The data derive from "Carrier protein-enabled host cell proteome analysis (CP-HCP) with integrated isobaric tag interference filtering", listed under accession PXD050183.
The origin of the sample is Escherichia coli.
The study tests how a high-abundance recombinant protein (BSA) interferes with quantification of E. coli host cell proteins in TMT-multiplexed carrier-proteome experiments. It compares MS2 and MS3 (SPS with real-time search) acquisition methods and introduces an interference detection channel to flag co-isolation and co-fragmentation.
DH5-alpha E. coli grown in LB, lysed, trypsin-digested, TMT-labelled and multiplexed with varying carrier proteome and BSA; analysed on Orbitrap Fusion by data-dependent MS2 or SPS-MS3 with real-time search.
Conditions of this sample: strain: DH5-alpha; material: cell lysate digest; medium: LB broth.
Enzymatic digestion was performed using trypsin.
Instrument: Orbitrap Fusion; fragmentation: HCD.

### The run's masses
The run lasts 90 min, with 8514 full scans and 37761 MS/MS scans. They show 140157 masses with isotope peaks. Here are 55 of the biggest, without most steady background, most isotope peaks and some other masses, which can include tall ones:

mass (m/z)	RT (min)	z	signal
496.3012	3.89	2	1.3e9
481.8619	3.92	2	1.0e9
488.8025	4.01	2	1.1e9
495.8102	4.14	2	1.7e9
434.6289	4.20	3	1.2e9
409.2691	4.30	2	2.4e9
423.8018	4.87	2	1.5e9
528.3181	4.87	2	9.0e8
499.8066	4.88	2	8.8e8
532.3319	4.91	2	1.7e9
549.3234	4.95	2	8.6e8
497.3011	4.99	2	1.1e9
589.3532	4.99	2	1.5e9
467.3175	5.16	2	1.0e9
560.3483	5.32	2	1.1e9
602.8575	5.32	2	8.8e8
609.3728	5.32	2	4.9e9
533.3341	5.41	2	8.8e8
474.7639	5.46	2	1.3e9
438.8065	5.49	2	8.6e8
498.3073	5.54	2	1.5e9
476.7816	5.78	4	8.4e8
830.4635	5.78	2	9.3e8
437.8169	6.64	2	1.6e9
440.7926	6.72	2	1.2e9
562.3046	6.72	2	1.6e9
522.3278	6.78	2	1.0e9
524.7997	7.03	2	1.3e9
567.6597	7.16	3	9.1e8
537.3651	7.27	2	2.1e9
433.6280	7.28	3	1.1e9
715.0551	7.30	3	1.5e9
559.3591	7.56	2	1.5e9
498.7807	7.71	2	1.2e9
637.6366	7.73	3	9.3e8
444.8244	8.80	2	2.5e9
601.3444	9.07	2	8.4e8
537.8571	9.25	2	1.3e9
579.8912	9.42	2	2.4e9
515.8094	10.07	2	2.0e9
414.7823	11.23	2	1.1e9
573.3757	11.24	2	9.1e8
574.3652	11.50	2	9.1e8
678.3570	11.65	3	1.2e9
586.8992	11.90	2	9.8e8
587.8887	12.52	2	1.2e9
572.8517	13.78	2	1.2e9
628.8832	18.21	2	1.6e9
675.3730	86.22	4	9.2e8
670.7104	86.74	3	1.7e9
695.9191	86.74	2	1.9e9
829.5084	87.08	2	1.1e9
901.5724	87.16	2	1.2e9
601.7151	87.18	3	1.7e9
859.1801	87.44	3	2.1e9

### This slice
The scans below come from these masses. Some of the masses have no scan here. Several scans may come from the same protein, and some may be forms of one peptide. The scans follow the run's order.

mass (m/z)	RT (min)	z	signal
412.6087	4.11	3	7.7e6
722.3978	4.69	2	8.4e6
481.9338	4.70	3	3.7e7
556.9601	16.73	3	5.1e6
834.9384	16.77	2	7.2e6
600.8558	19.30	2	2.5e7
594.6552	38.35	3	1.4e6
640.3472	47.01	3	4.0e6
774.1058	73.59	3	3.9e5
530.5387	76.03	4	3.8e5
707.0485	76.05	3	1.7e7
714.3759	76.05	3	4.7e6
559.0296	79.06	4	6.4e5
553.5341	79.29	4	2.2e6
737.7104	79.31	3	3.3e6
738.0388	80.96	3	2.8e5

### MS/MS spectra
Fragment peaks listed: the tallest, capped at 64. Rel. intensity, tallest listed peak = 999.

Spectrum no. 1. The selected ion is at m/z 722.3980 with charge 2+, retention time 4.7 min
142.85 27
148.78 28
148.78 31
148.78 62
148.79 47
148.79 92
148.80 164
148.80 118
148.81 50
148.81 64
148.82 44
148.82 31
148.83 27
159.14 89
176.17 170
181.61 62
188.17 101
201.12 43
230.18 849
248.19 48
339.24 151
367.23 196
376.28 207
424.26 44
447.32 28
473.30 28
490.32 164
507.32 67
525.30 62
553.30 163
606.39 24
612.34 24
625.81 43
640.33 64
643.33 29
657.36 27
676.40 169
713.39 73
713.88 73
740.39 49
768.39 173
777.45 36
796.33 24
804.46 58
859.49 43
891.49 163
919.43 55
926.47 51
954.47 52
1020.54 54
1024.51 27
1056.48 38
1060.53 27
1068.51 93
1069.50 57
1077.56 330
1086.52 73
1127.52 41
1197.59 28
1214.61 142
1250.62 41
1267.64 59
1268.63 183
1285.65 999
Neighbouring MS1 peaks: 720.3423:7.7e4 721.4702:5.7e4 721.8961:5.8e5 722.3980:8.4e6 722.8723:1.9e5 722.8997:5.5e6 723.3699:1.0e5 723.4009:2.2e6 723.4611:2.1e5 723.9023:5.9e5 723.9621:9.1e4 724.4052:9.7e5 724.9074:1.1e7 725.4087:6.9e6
Top candidate: [TMT6plex]-HGESQWNK[TMT6plex] (almost certain)
Source protein: 2,3-bisphosphoglycerate-dependent phosphoglycerate mutase (gpmA, P62709)
Assigned peaks:
142.85 27 n/a
148.78 28 n/a
148.78 31 n/a
148.78 62 n/a
148.79 47 n/a
148.79 92 n/a
148.80 164 n/a
148.80 118 n/a
148.81 50 n/a
148.81 64 n/a
148.82 44 n/a
148.82 31 n/a
148.83 27 n/a
159.14 89 n/a
176.17 170 n/a
181.61 62 n/a
188.17 101 n/a
201.12 43 n/a
230.18 849 n/a
248.19 48 n/a
339.24 151 a1
367.23 196 b1
376.28 207 y1
424.26 44 b2
447.32 28 n/a
473.30 28 y2-NH3
490.32 164 y2
507.32 67 n/a
525.30 62 a3
553.30 163 b3
606.39 24 n/a
612.34 24 a4
625.81 43 n/a
640.33 64 b4
643.33 29 n/a
657.36 27 n/a
676.40 169 y3
713.39 73 precursor-H2O^2
713.88 73 precursor-NH3^2
740.39 49 a5
768.39 173 b5
777.45 36 n/a
796.33 24 n/a
804.46 58 y4
859.49 43 n/a
891.49 163 y5
919.43 55 n/a
926.47 51 a6
954.47 52 b6
1020.54 54 y6
1024.51 27 n/a
1056.48 38 n/a
1060.53 27 y7-NH3
1068.51 93 b7
1069.50 57 n/a
1077.56 330 y7
1086.52 73 n/a
1127.52 41 n/a
1197.59 28 n/a
1214.61 142 n/a
1250.62 41 n/a
1267.64 59 n/a
1268.63 183 n/a
1285.65 999 n/a

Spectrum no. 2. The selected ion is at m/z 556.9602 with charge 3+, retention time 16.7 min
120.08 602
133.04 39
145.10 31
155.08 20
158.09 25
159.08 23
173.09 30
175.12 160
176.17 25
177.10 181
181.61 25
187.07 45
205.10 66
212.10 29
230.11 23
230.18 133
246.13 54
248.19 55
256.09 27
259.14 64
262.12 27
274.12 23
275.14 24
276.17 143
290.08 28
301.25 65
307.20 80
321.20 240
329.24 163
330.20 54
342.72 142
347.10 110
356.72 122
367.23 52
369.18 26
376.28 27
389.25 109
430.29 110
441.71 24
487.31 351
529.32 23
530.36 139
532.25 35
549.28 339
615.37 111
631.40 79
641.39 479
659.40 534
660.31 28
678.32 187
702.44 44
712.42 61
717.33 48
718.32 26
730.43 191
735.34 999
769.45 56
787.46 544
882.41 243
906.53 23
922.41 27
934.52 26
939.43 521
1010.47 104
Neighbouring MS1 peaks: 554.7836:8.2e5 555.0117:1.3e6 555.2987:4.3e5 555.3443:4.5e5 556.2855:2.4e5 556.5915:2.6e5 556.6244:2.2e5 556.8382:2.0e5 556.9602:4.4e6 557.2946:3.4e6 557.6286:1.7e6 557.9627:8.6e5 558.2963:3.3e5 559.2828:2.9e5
Top candidate: [TMT6plex]-VTGATAGFGEC[Carbamidomethyl]ITR (almost certain)
Source protein: NADP-dependent 3-hydroxy acid dehydrogenase YdfG (ydfG, P39831)
Assigned peaks:
120.08 602 imm F
133.04 39 imm C(cam)
145.10 31 int(AT-CO)
155.08 20 int(AT-H2O)
158.09 25 y1-NH3
159.08 23 int(TG)
173.09 30 int(AT)
175.12 160 y1
176.17 25 n/a
177.10 181 int(GF-CO)
181.61 25 n/a
187.07 45 int(GE)
205.10 66 int(GF)
212.10 29 int(TGA-H2O)
230.11 23 int(TGA)
230.18 133 n/a
246.13 54 int(C[Carbamidomethyl]I-CO)
248.19 55 n/a
256.09 27 n/a
259.14 64 y2-NH3
262.12 27 int(GFG)
274.12 23 int(C[Carbamidomethyl]I)
275.14 24 y4^2
276.17 143 y2
290.08 28 int(EC[Carbamidomethyl])
301.25 65 n/a
307.20 80 n/a
321.20 240 n/a
329.24 163 n/a
330.20 54 n/a
342.72 142 n/a
347.10 110 int(GEC[Carbamidomethyl])
356.72 122 n/a
367.23 52 n/a
369.18 26 n/a
376.28 27 n/a
389.25 109 y3
430.29 110 n/a
441.71 24 y7^2
487.31 351 n/a
529.32 23 n/a
530.36 139 n/a
532.25 35 y4-NH3
549.28 339 y4
615.37 111 n/a
631.40 79 n/a
641.39 479 b5-H2O
659.40 534 b5
660.31 28 y5-H2O
678.32 187 y5
702.44 44 n/a
712.42 61 b6-H2O
717.33 48 y6-H2O
718.32 26 y6-NH3
730.43 191 b6
735.34 999 y6
769.45 56 b7-H2O
787.46 544 b7
882.41 243 y7
906.53 23 a8
922.41 27 y8-NH3
934.52 26 b8
939.43 521 y8
1010.47 104 y9

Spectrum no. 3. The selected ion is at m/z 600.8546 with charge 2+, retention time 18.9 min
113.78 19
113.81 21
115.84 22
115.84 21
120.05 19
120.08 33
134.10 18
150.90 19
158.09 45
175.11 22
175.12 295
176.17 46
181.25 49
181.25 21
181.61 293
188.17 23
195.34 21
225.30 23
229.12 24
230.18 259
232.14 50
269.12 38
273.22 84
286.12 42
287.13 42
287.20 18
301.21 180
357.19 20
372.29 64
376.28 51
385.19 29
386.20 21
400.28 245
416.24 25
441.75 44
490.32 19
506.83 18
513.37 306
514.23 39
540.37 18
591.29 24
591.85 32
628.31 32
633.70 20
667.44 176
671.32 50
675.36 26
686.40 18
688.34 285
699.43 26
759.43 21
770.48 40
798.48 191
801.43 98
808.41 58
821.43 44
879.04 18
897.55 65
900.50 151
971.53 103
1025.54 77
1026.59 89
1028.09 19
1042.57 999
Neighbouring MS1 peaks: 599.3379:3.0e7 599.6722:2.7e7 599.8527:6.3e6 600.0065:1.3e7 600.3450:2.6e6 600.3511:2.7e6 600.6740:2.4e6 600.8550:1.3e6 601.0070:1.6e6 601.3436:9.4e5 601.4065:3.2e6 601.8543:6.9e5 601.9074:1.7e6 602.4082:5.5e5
Top candidate: [TMT6plex]-AVLPGMVER (almost certain)
Source protein: NADP-dependent 3-hydroxy acid dehydrogenase YdfG (ydfG, P39831)
Assigned peaks:
113.78 19 n/a
113.81 21 n/a
115.84 22 n/a
115.84 21 n/a
120.05 19 n/a
120.08 33 n/a
134.10 18 n/a
150.90 19 n/a
158.09 45 y1-NH3
175.11 22 n/a
175.12 295 y1
176.17 46 n/a
181.25 49 n/a
181.25 21 n/a
181.61 293 n/a
188.17 23 n/a
195.34 21 n/a
225.30 23 n/a
229.12 24 int(VE)
230.18 259 n/a
232.14 50 n/a
269.12 38 n/a
273.22 84 n/a
286.12 42 int(PGM)
287.13 42 y2-NH3
287.20 18 n/a
301.21 180 b1
357.19 20 n/a
372.29 64 a2
376.28 51 n/a
385.19 29 int(PGMV)
386.20 21 y3-NH3
400.28 245 b2
416.24 25 n/a
441.75 44 y8-H2O^2
490.32 19 n/a
506.83 18 n/a
513.37 306 b3
514.23 39 int(PGMVE)
540.37 18 n/a
591.29 24 y5
591.85 32 precursor-H2O^2
628.31 32 n/a
633.70 20 n/a
667.44 176 b5
671.32 50 y6-NH3
675.36 26 n/a
686.40 18 n/a
688.34 285 y6
699.43 26 n/a
759.43 21 n/a
770.48 40 a6
798.48 191 b6
801.43 98 y7
808.41 58 n/a
821.43 44 n/a
879.04 18 n/a
897.55 65 b7
900.50 151 y8
971.53 103 n/a
1025.54 77 n/a
1026.59 89 b8
1028.09 19 n/a
1042.57 999 n/a

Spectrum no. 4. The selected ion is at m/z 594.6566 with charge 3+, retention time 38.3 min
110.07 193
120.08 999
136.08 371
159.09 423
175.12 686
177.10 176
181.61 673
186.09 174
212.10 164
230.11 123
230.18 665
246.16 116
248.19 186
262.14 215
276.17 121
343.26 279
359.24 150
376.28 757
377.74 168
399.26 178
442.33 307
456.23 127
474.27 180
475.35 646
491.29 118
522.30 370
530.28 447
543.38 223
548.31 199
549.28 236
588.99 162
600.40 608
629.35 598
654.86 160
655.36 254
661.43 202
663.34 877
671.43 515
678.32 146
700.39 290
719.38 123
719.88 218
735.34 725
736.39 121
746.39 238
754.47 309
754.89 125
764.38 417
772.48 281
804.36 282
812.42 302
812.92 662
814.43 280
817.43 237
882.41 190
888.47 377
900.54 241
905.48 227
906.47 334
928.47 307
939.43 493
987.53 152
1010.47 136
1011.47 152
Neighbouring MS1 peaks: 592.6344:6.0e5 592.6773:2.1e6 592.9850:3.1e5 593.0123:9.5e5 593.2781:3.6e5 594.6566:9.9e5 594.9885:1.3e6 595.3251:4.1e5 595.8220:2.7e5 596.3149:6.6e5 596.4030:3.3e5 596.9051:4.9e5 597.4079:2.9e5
Against scan 2, the neutral mass is about 113.09 Da heavier. Recurring here: scan 2's y1, y2, y4, y5, y6, y7, y8 and y9. Shifted by that mass: that scan's b5 to 772.48 (b6 here), b7 to 900.54 (b8 here).
Top candidate: [TMT6plex]-LVTGATAGFGEC[Carbamidomethyl]ITR (almost certain)
Source protein: NADP-dependent 3-hydroxy acid dehydrogenase YdfG (ydfG, P39831)
Assigned peaks:
110.07 193 n/a
120.08 999 imm F
136.08 371 n/a
159.09 423 n/a
175.12 686 y1
177.10 176 n/a
181.61 673 n/a
186.09 174 n/a
212.10 164 int(TGA-H2O)
230.11 123 int(TGA)
230.18 665 n/a
246.16 116 n/a
248.19 186 n/a
262.14 215 n/a
276.17 121 y2
343.26 279 n/a
359.24 150 n/a
376.28 757 n/a
377.74 168 n/a
399.26 178 n/a
442.33 307 b2
456.23 127 n/a
474.27 180 n/a
475.35 646 n/a
491.29 118 n/a
522.30 370 n/a
530.28 447 n/a
543.38 223 b3
548.31 199 n/a
549.28 236 y4
588.99 162 n/a
600.40 608 b4
629.35 598 n/a
654.86 160 n/a
655.36 254 n/a
661.43 202 n/a
663.34 877 n/a
671.43 515 b5
678.32 146 y5
700.39 290 n/a
719.38 123 n/a
719.88 218 n/a
735.34 725 y6
736.39 121 n/a
746.39 238 n/a
754.47 309 b6-H2O
754.89 125 n/a
764.38 417 n/a
772.48 281 b6
804.36 282 n/a
812.42 302 n/a
812.92 662 n/a
814.43 280 n/a
817.43 237 n/a
882.41 190 y7
888.47 377 n/a
900.54 241 b8
905.48 227 n/a
906.47 334 n/a
928.47 307 n/a
939.43 493 y8
987.53 152 n/a
1010.47 136 y9
1011.47 152 y9 13C

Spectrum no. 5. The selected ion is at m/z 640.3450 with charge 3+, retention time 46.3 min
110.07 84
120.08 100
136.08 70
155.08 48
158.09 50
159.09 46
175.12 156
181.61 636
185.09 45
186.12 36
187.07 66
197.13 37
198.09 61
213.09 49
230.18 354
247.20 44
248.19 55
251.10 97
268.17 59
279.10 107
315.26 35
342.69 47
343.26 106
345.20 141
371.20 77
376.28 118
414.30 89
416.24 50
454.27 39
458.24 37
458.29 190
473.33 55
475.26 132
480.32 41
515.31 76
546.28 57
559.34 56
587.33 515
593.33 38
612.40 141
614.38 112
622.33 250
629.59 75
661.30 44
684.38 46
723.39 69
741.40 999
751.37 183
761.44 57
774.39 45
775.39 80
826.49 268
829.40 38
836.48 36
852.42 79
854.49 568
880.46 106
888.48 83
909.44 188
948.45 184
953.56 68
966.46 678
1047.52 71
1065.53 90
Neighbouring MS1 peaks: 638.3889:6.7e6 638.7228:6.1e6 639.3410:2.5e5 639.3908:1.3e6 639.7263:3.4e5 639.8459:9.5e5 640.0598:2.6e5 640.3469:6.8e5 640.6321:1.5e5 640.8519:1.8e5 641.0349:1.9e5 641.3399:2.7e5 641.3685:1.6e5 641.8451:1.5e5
Top candidate: [TMT6plex]-DIEPGLVGGTEFSNVR (almost certain)
Source protein: NADP-dependent 3-hydroxy acid dehydrogenase YdfG (ydfG, P39831)
Assigned peaks:
110.07 84 n/a
120.08 100 imm F
136.08 70 n/a
155.08 48 int(PG)
158.09 50 y1-NH3
159.09 46 n/a
175.12 156 y1
181.61 636 n/a
185.09 45 n/a
186.12 36 n/a
187.07 66 n/a
197.13 37 n/a
198.09 61 n/a
213.09 49 n/a
230.18 354 n/a
247.20 44 n/a
248.19 55 n/a
251.10 97 n/a
268.17 59 int(PGL)
279.10 107 n/a
315.26 35 n/a
342.69 47 n/a
343.26 106 n/a
345.20 141 b1
371.20 77 y3-NH3
376.28 118 n/a
414.30 89 n/a
416.24 50 n/a
454.27 39 n/a
458.24 37 y4-NH3
458.29 190 b2
473.33 55 n/a
475.26 132 y4
480.32 41 n/a
515.31 76 n/a
546.28 57 n/a
559.34 56 a3
587.33 515 b3
593.33 38 n/a
612.40 141 n/a
614.38 112 n/a
622.33 250 y5
629.59 75 n/a
661.30 44 n/a
684.38 46 b4
723.39 69 b5-H2O
741.40 999 b5
751.37 183 y6
761.44 57 n/a
774.39 45 n/a
775.39 80 n/a
826.49 268 a6
829.40 38 n/a
836.48 36 b6-H2O
852.42 79 y7
854.49 568 b6
880.46 106 n/a
888.48 83 n/a
909.44 188 y8
948.45 184 y9-H2O
953.56 68 b7
966.46 678 y9
1047.52 71 y10-H2O
1065.53 90 y10

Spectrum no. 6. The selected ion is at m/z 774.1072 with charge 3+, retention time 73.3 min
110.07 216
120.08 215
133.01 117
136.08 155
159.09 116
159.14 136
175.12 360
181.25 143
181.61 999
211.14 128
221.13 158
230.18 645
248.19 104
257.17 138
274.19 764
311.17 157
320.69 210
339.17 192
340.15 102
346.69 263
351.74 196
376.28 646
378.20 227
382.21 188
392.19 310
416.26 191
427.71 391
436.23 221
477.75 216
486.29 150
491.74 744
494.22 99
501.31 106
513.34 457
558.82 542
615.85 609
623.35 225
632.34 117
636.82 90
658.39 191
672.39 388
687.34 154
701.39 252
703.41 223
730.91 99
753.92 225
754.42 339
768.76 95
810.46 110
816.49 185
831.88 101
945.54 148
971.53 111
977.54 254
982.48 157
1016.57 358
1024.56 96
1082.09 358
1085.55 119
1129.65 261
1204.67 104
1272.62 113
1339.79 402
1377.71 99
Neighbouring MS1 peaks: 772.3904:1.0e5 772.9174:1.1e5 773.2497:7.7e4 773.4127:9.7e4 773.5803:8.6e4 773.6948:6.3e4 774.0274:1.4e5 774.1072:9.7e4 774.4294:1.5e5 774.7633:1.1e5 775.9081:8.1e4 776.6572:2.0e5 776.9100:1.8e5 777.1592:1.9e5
Top candidate: [TMT6plex]-K[TMT6plex]DELGDNLYIAQLDVR (almost certain)
Source protein: NADP-dependent 3-hydroxy acid dehydrogenase YdfG (ydfG, P39831)
Assigned peaks:
110.07 216 n/a
120.08 215 n/a
133.01 117 n/a
136.08 155 imm Y
159.09 116 n/a
159.14 136 n/a
175.12 360 y1
181.25 143 n/a
181.61 999 n/a
211.14 128 n/a
221.13 158 n/a
230.18 645 n/a
248.19 104 n/a
257.17 138 n/a
274.19 764 y2
311.17 157 n/a
320.69 210 n/a
339.17 192 n/a
340.15 102 n/a
346.69 263 n/a
351.74 196 b2^2
376.28 646 n/a
378.20 227 n/a
382.21 188 n/a
392.19 310 n/a
416.26 191 b3^2
427.71 391 n/a
436.23 221 n/a
477.75 216 n/a
486.29 150 n/a
491.74 744 n/a
494.22 99 n/a
501.31 106 b5^2
513.34 457 n/a
558.82 542 b6^2
615.85 609 b7^2
623.35 225 n/a
632.34 117 n/a
636.82 90 n/a
658.39 191 n/a
672.39 388 b8^2
687.34 154 n/a
701.39 252 y6
703.41 223 n/a
730.91 99 n/a
753.92 225 b9^2
754.42 339 b9^2 13C
768.76 95 n/a
810.46 110 b10^2
816.49 185 n/a
831.88 101 n/a
945.54 148 n/a
971.53 111 n/a
977.54 254 y8
982.48 157 n/a
1016.57 358 n/a
1024.56 96 n/a
1082.09 358 n/a
1085.55 119 n/a
1129.65 261 n/a
1204.67 104 y10
1272.62 113 n/a
1339.79 402 n/a
1377.71 99 n/a

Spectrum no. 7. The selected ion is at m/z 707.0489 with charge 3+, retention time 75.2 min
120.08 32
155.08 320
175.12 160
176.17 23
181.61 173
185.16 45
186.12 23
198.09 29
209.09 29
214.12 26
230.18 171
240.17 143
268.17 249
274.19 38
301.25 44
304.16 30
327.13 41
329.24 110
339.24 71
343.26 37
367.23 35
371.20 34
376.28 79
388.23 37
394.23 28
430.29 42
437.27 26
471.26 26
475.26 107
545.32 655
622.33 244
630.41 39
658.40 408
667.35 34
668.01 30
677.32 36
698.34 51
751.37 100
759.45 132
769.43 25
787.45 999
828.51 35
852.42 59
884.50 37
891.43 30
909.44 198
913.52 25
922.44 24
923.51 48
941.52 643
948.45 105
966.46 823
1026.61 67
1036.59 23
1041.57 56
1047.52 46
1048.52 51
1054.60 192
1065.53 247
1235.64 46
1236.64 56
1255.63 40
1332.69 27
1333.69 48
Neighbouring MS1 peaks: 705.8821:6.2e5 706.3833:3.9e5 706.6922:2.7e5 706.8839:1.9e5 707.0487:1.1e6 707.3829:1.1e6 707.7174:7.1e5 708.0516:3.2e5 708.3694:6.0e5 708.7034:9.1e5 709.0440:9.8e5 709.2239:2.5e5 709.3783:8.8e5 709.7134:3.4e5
Compared with scan 5, the neutral mass is about 200.11 Da heavier. The peaks in common include scan 5's y1, y4, y5, y6, y7, y8, y9 and y10. Moved by the same mass: that scan's b1 to 545.32 (b3 here), b2 to 658.40 (b4 here), b3 to 787.45 (b5 here), b4 to 884.50 (b6 here), b5 to 941.52 (b7 here).
Top candidate: [TMT6plex]-VTDIEPGLVGGTEFSNVR (almost certain)
Source protein: NADP-dependent 3-hydroxy acid dehydrogenase YdfG (ydfG, P39831)
Assigned peaks:
120.08 32 imm F
155.08 320 int(PG)
175.12 160 y1
176.17 23 n/a
181.61 173 n/a
185.16 45 n/a
186.12 23 int(NV-CO)
198.09 29 n/a
209.09 29 n/a
214.12 26 int(NV)
230.18 171 n/a
240.17 143 n/a
268.17 249 int(PGL)
274.19 38 y2
301.25 44 n/a
304.16 30 n/a
327.13 41 n/a
329.24 110 n/a
339.24 71 n/a
343.26 37 n/a
367.23 35 int(PGLV)
371.20 34 y3-NH3
376.28 79 n/a
388.23 37 y3
394.23 28 n/a
430.29 42 n/a
437.27 26 n/a
471.26 26 n/a
475.26 107 y4
545.32 655 b3
622.33 244 y5
630.41 39 n/a
658.40 408 b4
667.35 34 n/a
668.01 30 n/a
677.32 36 n/a
698.34 51 n/a
751.37 100 y6
759.45 132 a5
769.43 25 b5-H2O
787.45 999 b5
828.51 35 n/a
852.42 59 y7
884.50 37 b6
891.43 30 y8-H2O
909.44 198 y8
913.52 25 a7
922.44 24 n/a
923.51 48 b7-H2O
941.52 643 b7
948.45 105 y9-H2O
966.46 823 y9
1026.61 67 a8
1036.59 23 b8-H2O
1041.57 56 n/a
1047.52 46 y10-H2O
1048.52 51 y10-H2O 13C
1054.60 192 b8
1065.53 247 y10
1235.64 46 y12
1236.64 56 y12 13C
1255.63 40 n/a
1332.69 27 y13
1333.69 48 n/a

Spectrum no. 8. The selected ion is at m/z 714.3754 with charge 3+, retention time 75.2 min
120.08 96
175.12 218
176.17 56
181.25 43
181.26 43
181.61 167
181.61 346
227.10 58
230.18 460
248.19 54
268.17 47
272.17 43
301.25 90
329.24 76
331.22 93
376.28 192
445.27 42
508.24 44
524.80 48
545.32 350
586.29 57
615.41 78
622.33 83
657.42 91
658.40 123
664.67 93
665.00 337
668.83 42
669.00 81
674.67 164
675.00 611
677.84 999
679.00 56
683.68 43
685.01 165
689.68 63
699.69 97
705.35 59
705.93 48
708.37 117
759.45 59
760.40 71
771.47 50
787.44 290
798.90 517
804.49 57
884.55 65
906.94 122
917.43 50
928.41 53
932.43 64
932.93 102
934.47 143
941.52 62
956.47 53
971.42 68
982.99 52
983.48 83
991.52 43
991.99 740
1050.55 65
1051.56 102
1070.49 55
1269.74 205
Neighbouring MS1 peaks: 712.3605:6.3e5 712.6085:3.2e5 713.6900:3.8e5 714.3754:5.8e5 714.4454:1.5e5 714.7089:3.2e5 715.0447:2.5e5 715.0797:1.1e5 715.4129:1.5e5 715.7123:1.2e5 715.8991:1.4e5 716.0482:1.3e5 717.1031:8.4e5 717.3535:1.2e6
Top candidate: [TMT6plex]-VTDIEPGLVGGTEFSNVR with a sodium ion in place of a proton (+21.982 Da) (unlocalised) (about even)
Source protein: NADP-dependent 3-hydroxy acid dehydrogenase YdfG (ydfG, P39831), if the peptide is right
Assigned peaks:
120.08 96 imm F
175.12 218 y1
176.17 56 n/a
181.25 43 n/a
181.26 43 n/a
181.61 167 n/a
181.61 346 n/a
227.10 58 n/a
230.18 460 n/a
248.19 54 n/a
268.17 47 int(PGL)
272.17 43 n/a
301.25 90 a1
329.24 76 b1
331.22 93 n/a
376.28 192 n/a
445.27 42 n/a
508.24 44 n/a
524.80 48 n/a
545.32 350 b3
586.29 57 n/a
615.41 78 n/a
622.33 83 y5
657.42 91 n/a
658.40 123 b4
664.67 93 n/a
665.00 337 n/a
668.83 42 y13-H2O^2
669.00 81 n/a
674.67 164 n/a
675.00 611 n/a
677.84 999 y13^2
679.00 56 n/a
683.68 43 n/a
685.01 165 n/a
689.68 63 n/a
699.69 97 n/a
705.35 59 n/a
705.93 48 n/a
708.37 117 precursor-H2O^3
759.45 59 a5
760.40 71 n/a
771.47 50 n/a
787.44 290 b5
798.90 517 y15^2
804.49 57 n/a
884.55 65 n/a
906.94 122 y17^2
917.43 50 n/a
928.41 53 n/a
932.43 64 n/a
932.93 102 n/a
934.47 143 n/a
941.52 62 b7
956.47 53 n/a
971.42 68 y9-NH3
982.99 52 n/a
983.48 83 n/a
991.52 43 n/a
991.99 740 n/a
1050.55 65 n/a
1051.56 102 n/a
1070.49 55 y10-NH3
1269.74 205 n/a

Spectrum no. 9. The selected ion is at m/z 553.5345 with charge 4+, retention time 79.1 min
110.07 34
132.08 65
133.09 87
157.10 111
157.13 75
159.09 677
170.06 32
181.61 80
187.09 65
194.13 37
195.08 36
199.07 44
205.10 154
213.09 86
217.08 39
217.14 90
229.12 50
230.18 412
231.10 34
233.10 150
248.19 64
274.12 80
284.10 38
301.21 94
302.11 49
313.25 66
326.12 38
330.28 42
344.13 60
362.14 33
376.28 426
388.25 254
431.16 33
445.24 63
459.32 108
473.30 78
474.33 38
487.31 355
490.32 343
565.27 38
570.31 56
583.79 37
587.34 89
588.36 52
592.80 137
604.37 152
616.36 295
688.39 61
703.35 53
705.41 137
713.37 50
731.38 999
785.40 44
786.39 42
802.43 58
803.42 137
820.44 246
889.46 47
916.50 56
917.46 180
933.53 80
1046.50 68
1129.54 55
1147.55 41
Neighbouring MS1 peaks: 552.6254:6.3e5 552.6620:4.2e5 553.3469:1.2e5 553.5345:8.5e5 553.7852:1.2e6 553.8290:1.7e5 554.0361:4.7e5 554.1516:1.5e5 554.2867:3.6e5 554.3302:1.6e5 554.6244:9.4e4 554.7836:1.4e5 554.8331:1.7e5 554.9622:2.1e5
Top candidate: [TMT6plex]-ASVEDWETMIDTNNK[TMT6plex] (almost certain)
Source protein: NADP-dependent 3-hydroxy acid dehydrogenase YdfG (ydfG, P39831)
Assigned peaks:
110.07 34 n/a
132.08 65 n/a
133.09 87 n/a
157.10 111 n/a
157.13 75 n/a
159.09 677 imm W
170.06 32 n/a
181.61 80 n/a
187.09 65 n/a
194.13 37 n/a
195.08 36 n/a
199.07 44 int(DT-H2O)
205.10 154 int(TM-CO)
213.09 86 int(ET-H2O)
217.08 39 int(DT)
217.14 90 n/a
229.12 50 int(VE)
230.18 412 n/a
231.10 34 int(ET)
233.10 150 int(TM)
248.19 64 n/a
274.12 80 int(DW-CO)
284.10 38 n/a
301.21 94 b1
302.11 49 int(DW)
313.25 66 n/a
326.12 38 n/a
330.28 42 n/a
344.13 60 n/a
362.14 33 n/a
376.28 426 y1
388.25 254 b2
431.16 33 n/a
445.24 63 n/a
459.32 108 a3
473.30 78 y2-NH3
474.33 38 n/a
487.31 355 b3
490.32 343 y2
565.27 38 n/a
570.31 56 n/a
583.79 37 n/a
587.34 89 y3-NH3
588.36 52 a4
592.80 137 n/a
604.37 152 y3
616.36 295 b4
688.39 61 y4-NH3
703.35 53 n/a
705.41 137 y4
713.37 50 b5-H2O
731.38 999 b5
785.40 44 n/a
786.39 42 n/a
802.43 58 y5-H2O
803.42 137 y5-NH3
820.44 246 y5
889.46 47 n/a
916.50 56 y6-NH3
917.46 180 b6
933.53 80 y6
1046.50 68 b7
1129.54 55 b8-H2O
1147.55 41 b8

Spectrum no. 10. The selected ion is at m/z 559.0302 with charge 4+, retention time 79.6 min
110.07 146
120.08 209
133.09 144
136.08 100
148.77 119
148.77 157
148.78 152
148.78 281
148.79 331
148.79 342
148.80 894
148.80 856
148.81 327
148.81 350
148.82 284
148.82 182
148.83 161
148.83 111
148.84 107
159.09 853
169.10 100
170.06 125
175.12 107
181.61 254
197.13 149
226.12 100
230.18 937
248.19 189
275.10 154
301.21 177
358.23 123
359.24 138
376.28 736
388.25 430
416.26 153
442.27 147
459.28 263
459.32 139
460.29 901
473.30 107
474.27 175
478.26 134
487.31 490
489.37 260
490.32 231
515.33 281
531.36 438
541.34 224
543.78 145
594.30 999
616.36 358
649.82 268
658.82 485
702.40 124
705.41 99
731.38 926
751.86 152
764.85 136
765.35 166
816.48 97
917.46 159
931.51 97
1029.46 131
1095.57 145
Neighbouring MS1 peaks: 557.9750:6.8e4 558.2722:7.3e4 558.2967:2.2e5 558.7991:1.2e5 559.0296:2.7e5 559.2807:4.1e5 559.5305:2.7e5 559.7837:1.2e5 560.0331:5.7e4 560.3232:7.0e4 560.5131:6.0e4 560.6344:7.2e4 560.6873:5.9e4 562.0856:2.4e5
Against scan 9, the neutral mass is about 21.98 Da heavier. The peaks in common include scan 9's b2, b3, b4, b5, b6, y1, y2 and y4.
Top candidate: [TMT6plex]-ASVEDWETMIDTNNK[TMT6plex] with a sodium ion in place of a proton (+21.982 Da); the site is not settled (highly likely)
Source protein: NADP-dependent 3-hydroxy acid dehydrogenase YdfG (ydfG, P39831)
Assigned peaks:
110.07 146 n/a
120.08 209 n/a
133.09 144 n/a
136.08 100 n/a
148.77 119 n/a
148.77 157 n/a
148.78 152 n/a
148.78 281 n/a
148.79 331 n/a
148.79 342 n/a
148.80 894 n/a
148.80 856 n/a
148.81 327 n/a
148.81 350 n/a
148.82 284 n/a
148.82 182 n/a
148.83 161 n/a
148.83 111 n/a
148.84 107 n/a
159.09 853 imm W
169.10 100 n/a
170.06 125 n/a
175.12 107 n/a
181.61 254 n/a
197.13 149 n/a
226.12 100 n/a
230.18 937 n/a
248.19 189 n/a
275.10 154 n/a
301.21 177 b1
358.23 123 n/a
359.24 138 n/a
376.28 736 y1
388.25 430 b2
416.26 153 n/a
442.27 147 n/a
459.28 263 n/a
459.32 139 a3
460.29 901 n/a
473.30 107 y2-NH3
474.27 175 n/a
478.26 134 y6^2
487.31 490 b3
489.37 260 n/a
490.32 231 y2
515.33 281 n/a
531.36 438 n/a
541.34 224 n/a
543.78 145 y7^2
594.30 999 y8^2
616.36 358 b4
649.82 268 y9-H2O^2
658.82 485 y9^2
702.40 124 n/a
705.41 99 y4
731.38 926 b5
751.86 152 y10^2
764.85 136 n/a
765.35 166 n/a
816.48 97 n/a
917.46 159 b6
931.51 97 n/a
1029.46 131 n/a
1095.57 145 n/a

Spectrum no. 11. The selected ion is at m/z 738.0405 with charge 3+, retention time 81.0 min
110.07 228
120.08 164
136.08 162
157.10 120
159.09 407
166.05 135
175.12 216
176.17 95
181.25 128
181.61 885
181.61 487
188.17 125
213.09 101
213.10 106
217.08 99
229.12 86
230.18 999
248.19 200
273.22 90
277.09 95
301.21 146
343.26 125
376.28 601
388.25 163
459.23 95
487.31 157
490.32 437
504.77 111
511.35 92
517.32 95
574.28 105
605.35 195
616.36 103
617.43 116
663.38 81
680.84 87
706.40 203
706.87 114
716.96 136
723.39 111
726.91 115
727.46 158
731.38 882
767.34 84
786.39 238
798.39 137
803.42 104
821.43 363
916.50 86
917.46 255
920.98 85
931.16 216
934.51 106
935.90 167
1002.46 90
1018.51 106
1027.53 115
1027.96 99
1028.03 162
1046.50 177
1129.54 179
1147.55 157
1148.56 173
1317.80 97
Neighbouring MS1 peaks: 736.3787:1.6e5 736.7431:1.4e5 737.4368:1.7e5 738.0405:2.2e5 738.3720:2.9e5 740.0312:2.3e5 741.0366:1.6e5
Relative to scan 9, the neutral mass is about 0.99 Da heavier. Recurring here: scan 9's b3, b4, b5, b6, b7, b8, y1 and y2. Moved by the same mass: scan 9's y3 to 605.35, y4 to 706.40, y5 to 821.43, y6 to 934.51.
Top candidate: [TMT6plex]-ASVEDWETMIDTN[Deamidated]NK[TMT6plex] (almost certain)
Source protein: NADP-dependent 3-hydroxy acid dehydrogenase YdfG (ydfG, P39831)
Assigned peaks:
110.07 228 n/a
120.08 164 n/a
136.08 162 n/a
157.10 120 n/a
159.09 407 imm W
166.05 135 n/a
175.12 216 n/a
176.17 95 n/a
181.25 128 n/a
181.61 885 n/a
181.61 487 n/a
188.17 125 n/a
213.09 101 n/a
213.10 106 n/a
217.08 99 n/a
229.12 86 n/a
230.18 999 n/a
248.19 200 n/a
273.22 90 a1
277.09 95 n/a
301.21 146 b1
343.26 125 n/a
376.28 601 y1
388.25 163 b2
459.23 95 n/a
487.31 157 b3
490.32 437 y2
504.77 111 n/a
511.35 92 n/a
517.32 95 n/a
574.28 105 n/a
605.35 195 y3
616.36 103 b4
617.43 116 n/a
663.38 81 n/a
680.84 87 n/a
706.40 203 y4
706.87 114 n/a
716.96 136 n/a
723.39 111 n/a
726.91 115 n/a
727.46 158 n/a
731.38 882 b5
767.34 84 n/a
786.39 238 n/a
798.39 137 n/a
803.42 104 y5-H2O
821.43 363 y5
916.50 86 y6-H2O
917.46 255 b6
920.98 85 n/a
931.16 216 n/a
934.51 106 y6
935.90 167 n/a
1002.46 90 n/a
1018.51 106 a7
1027.53 115 n/a
1027.96 99 n/a
1028.03 162 n/a
1046.50 177 b7
1129.54 179 b8-H2O
1147.55 157 b8
1148.56 173 b8 13C
1317.80 97 n/a

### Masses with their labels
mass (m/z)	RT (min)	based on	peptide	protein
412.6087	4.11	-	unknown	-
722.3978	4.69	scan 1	[TMT6plex]-HGESQWNK[TMT6plex]	gpmA
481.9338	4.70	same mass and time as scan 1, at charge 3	[TMT6plex]-HGESQWNK[TMT6plex]	gpmA
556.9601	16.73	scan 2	[TMT6plex]-VTGATAGFGEC[Carbamidomethyl]ITR	ydfG
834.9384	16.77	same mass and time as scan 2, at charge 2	[TMT6plex]-VTGATAGFGEC[Carbamidomethyl]ITR	ydfG
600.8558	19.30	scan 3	[TMT6plex]-AVLPGMVER	ydfG
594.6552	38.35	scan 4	[TMT6plex]-LVTGATAGFGEC[Carbamidomethyl]ITR	ydfG
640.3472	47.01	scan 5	[TMT6plex]-DIEPGLVGGTEFSNVR	ydfG
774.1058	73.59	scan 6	[TMT6plex]-K[TMT6plex]DELGDNLYIAQLDVR	ydfG
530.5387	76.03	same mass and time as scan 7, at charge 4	[TMT6plex]-VTDIEPGLVGGTEFSNVR	ydfG
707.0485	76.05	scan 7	[TMT6plex]-VTDIEPGLVGGTEFSNVR	ydfG
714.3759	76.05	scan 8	[TMT6plex]-VTDIEPGLVGGTEFSNVR, carrying a sodium ion in place of a proton (+21.982 Da) at an undetermined site (only a guess)	ydfG, if the peptide is right
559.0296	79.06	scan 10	[TMT6plex]-ASVEDWETMIDTNNK[TMT6plex], carrying a sodium ion in place of a proton (+21.982 Da) at an undetermined site	ydfG
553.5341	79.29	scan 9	[TMT6plex]-ASVEDWETMIDTNNK[TMT6plex]	ydfG
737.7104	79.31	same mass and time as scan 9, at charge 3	[TMT6plex]-ASVEDWETMIDTNNK[TMT6plex]	ydfG
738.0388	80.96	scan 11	[TMT6plex]-ASVEDWETMIDTN[Deamidated]NK[TMT6plex]	ydfG

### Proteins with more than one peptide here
- Scans 2, 3, 4, 5, 6, 7, 9, 10 and 11: 7 peptides of NADP-dependent 3-hydroxy acid dehydrogenase YdfG (ydfG, P39831). These scans cover residues 4-18, 41-56, 94-108, 116-124 and 172-189 of its 248 residues. Scan 8 may belong here too.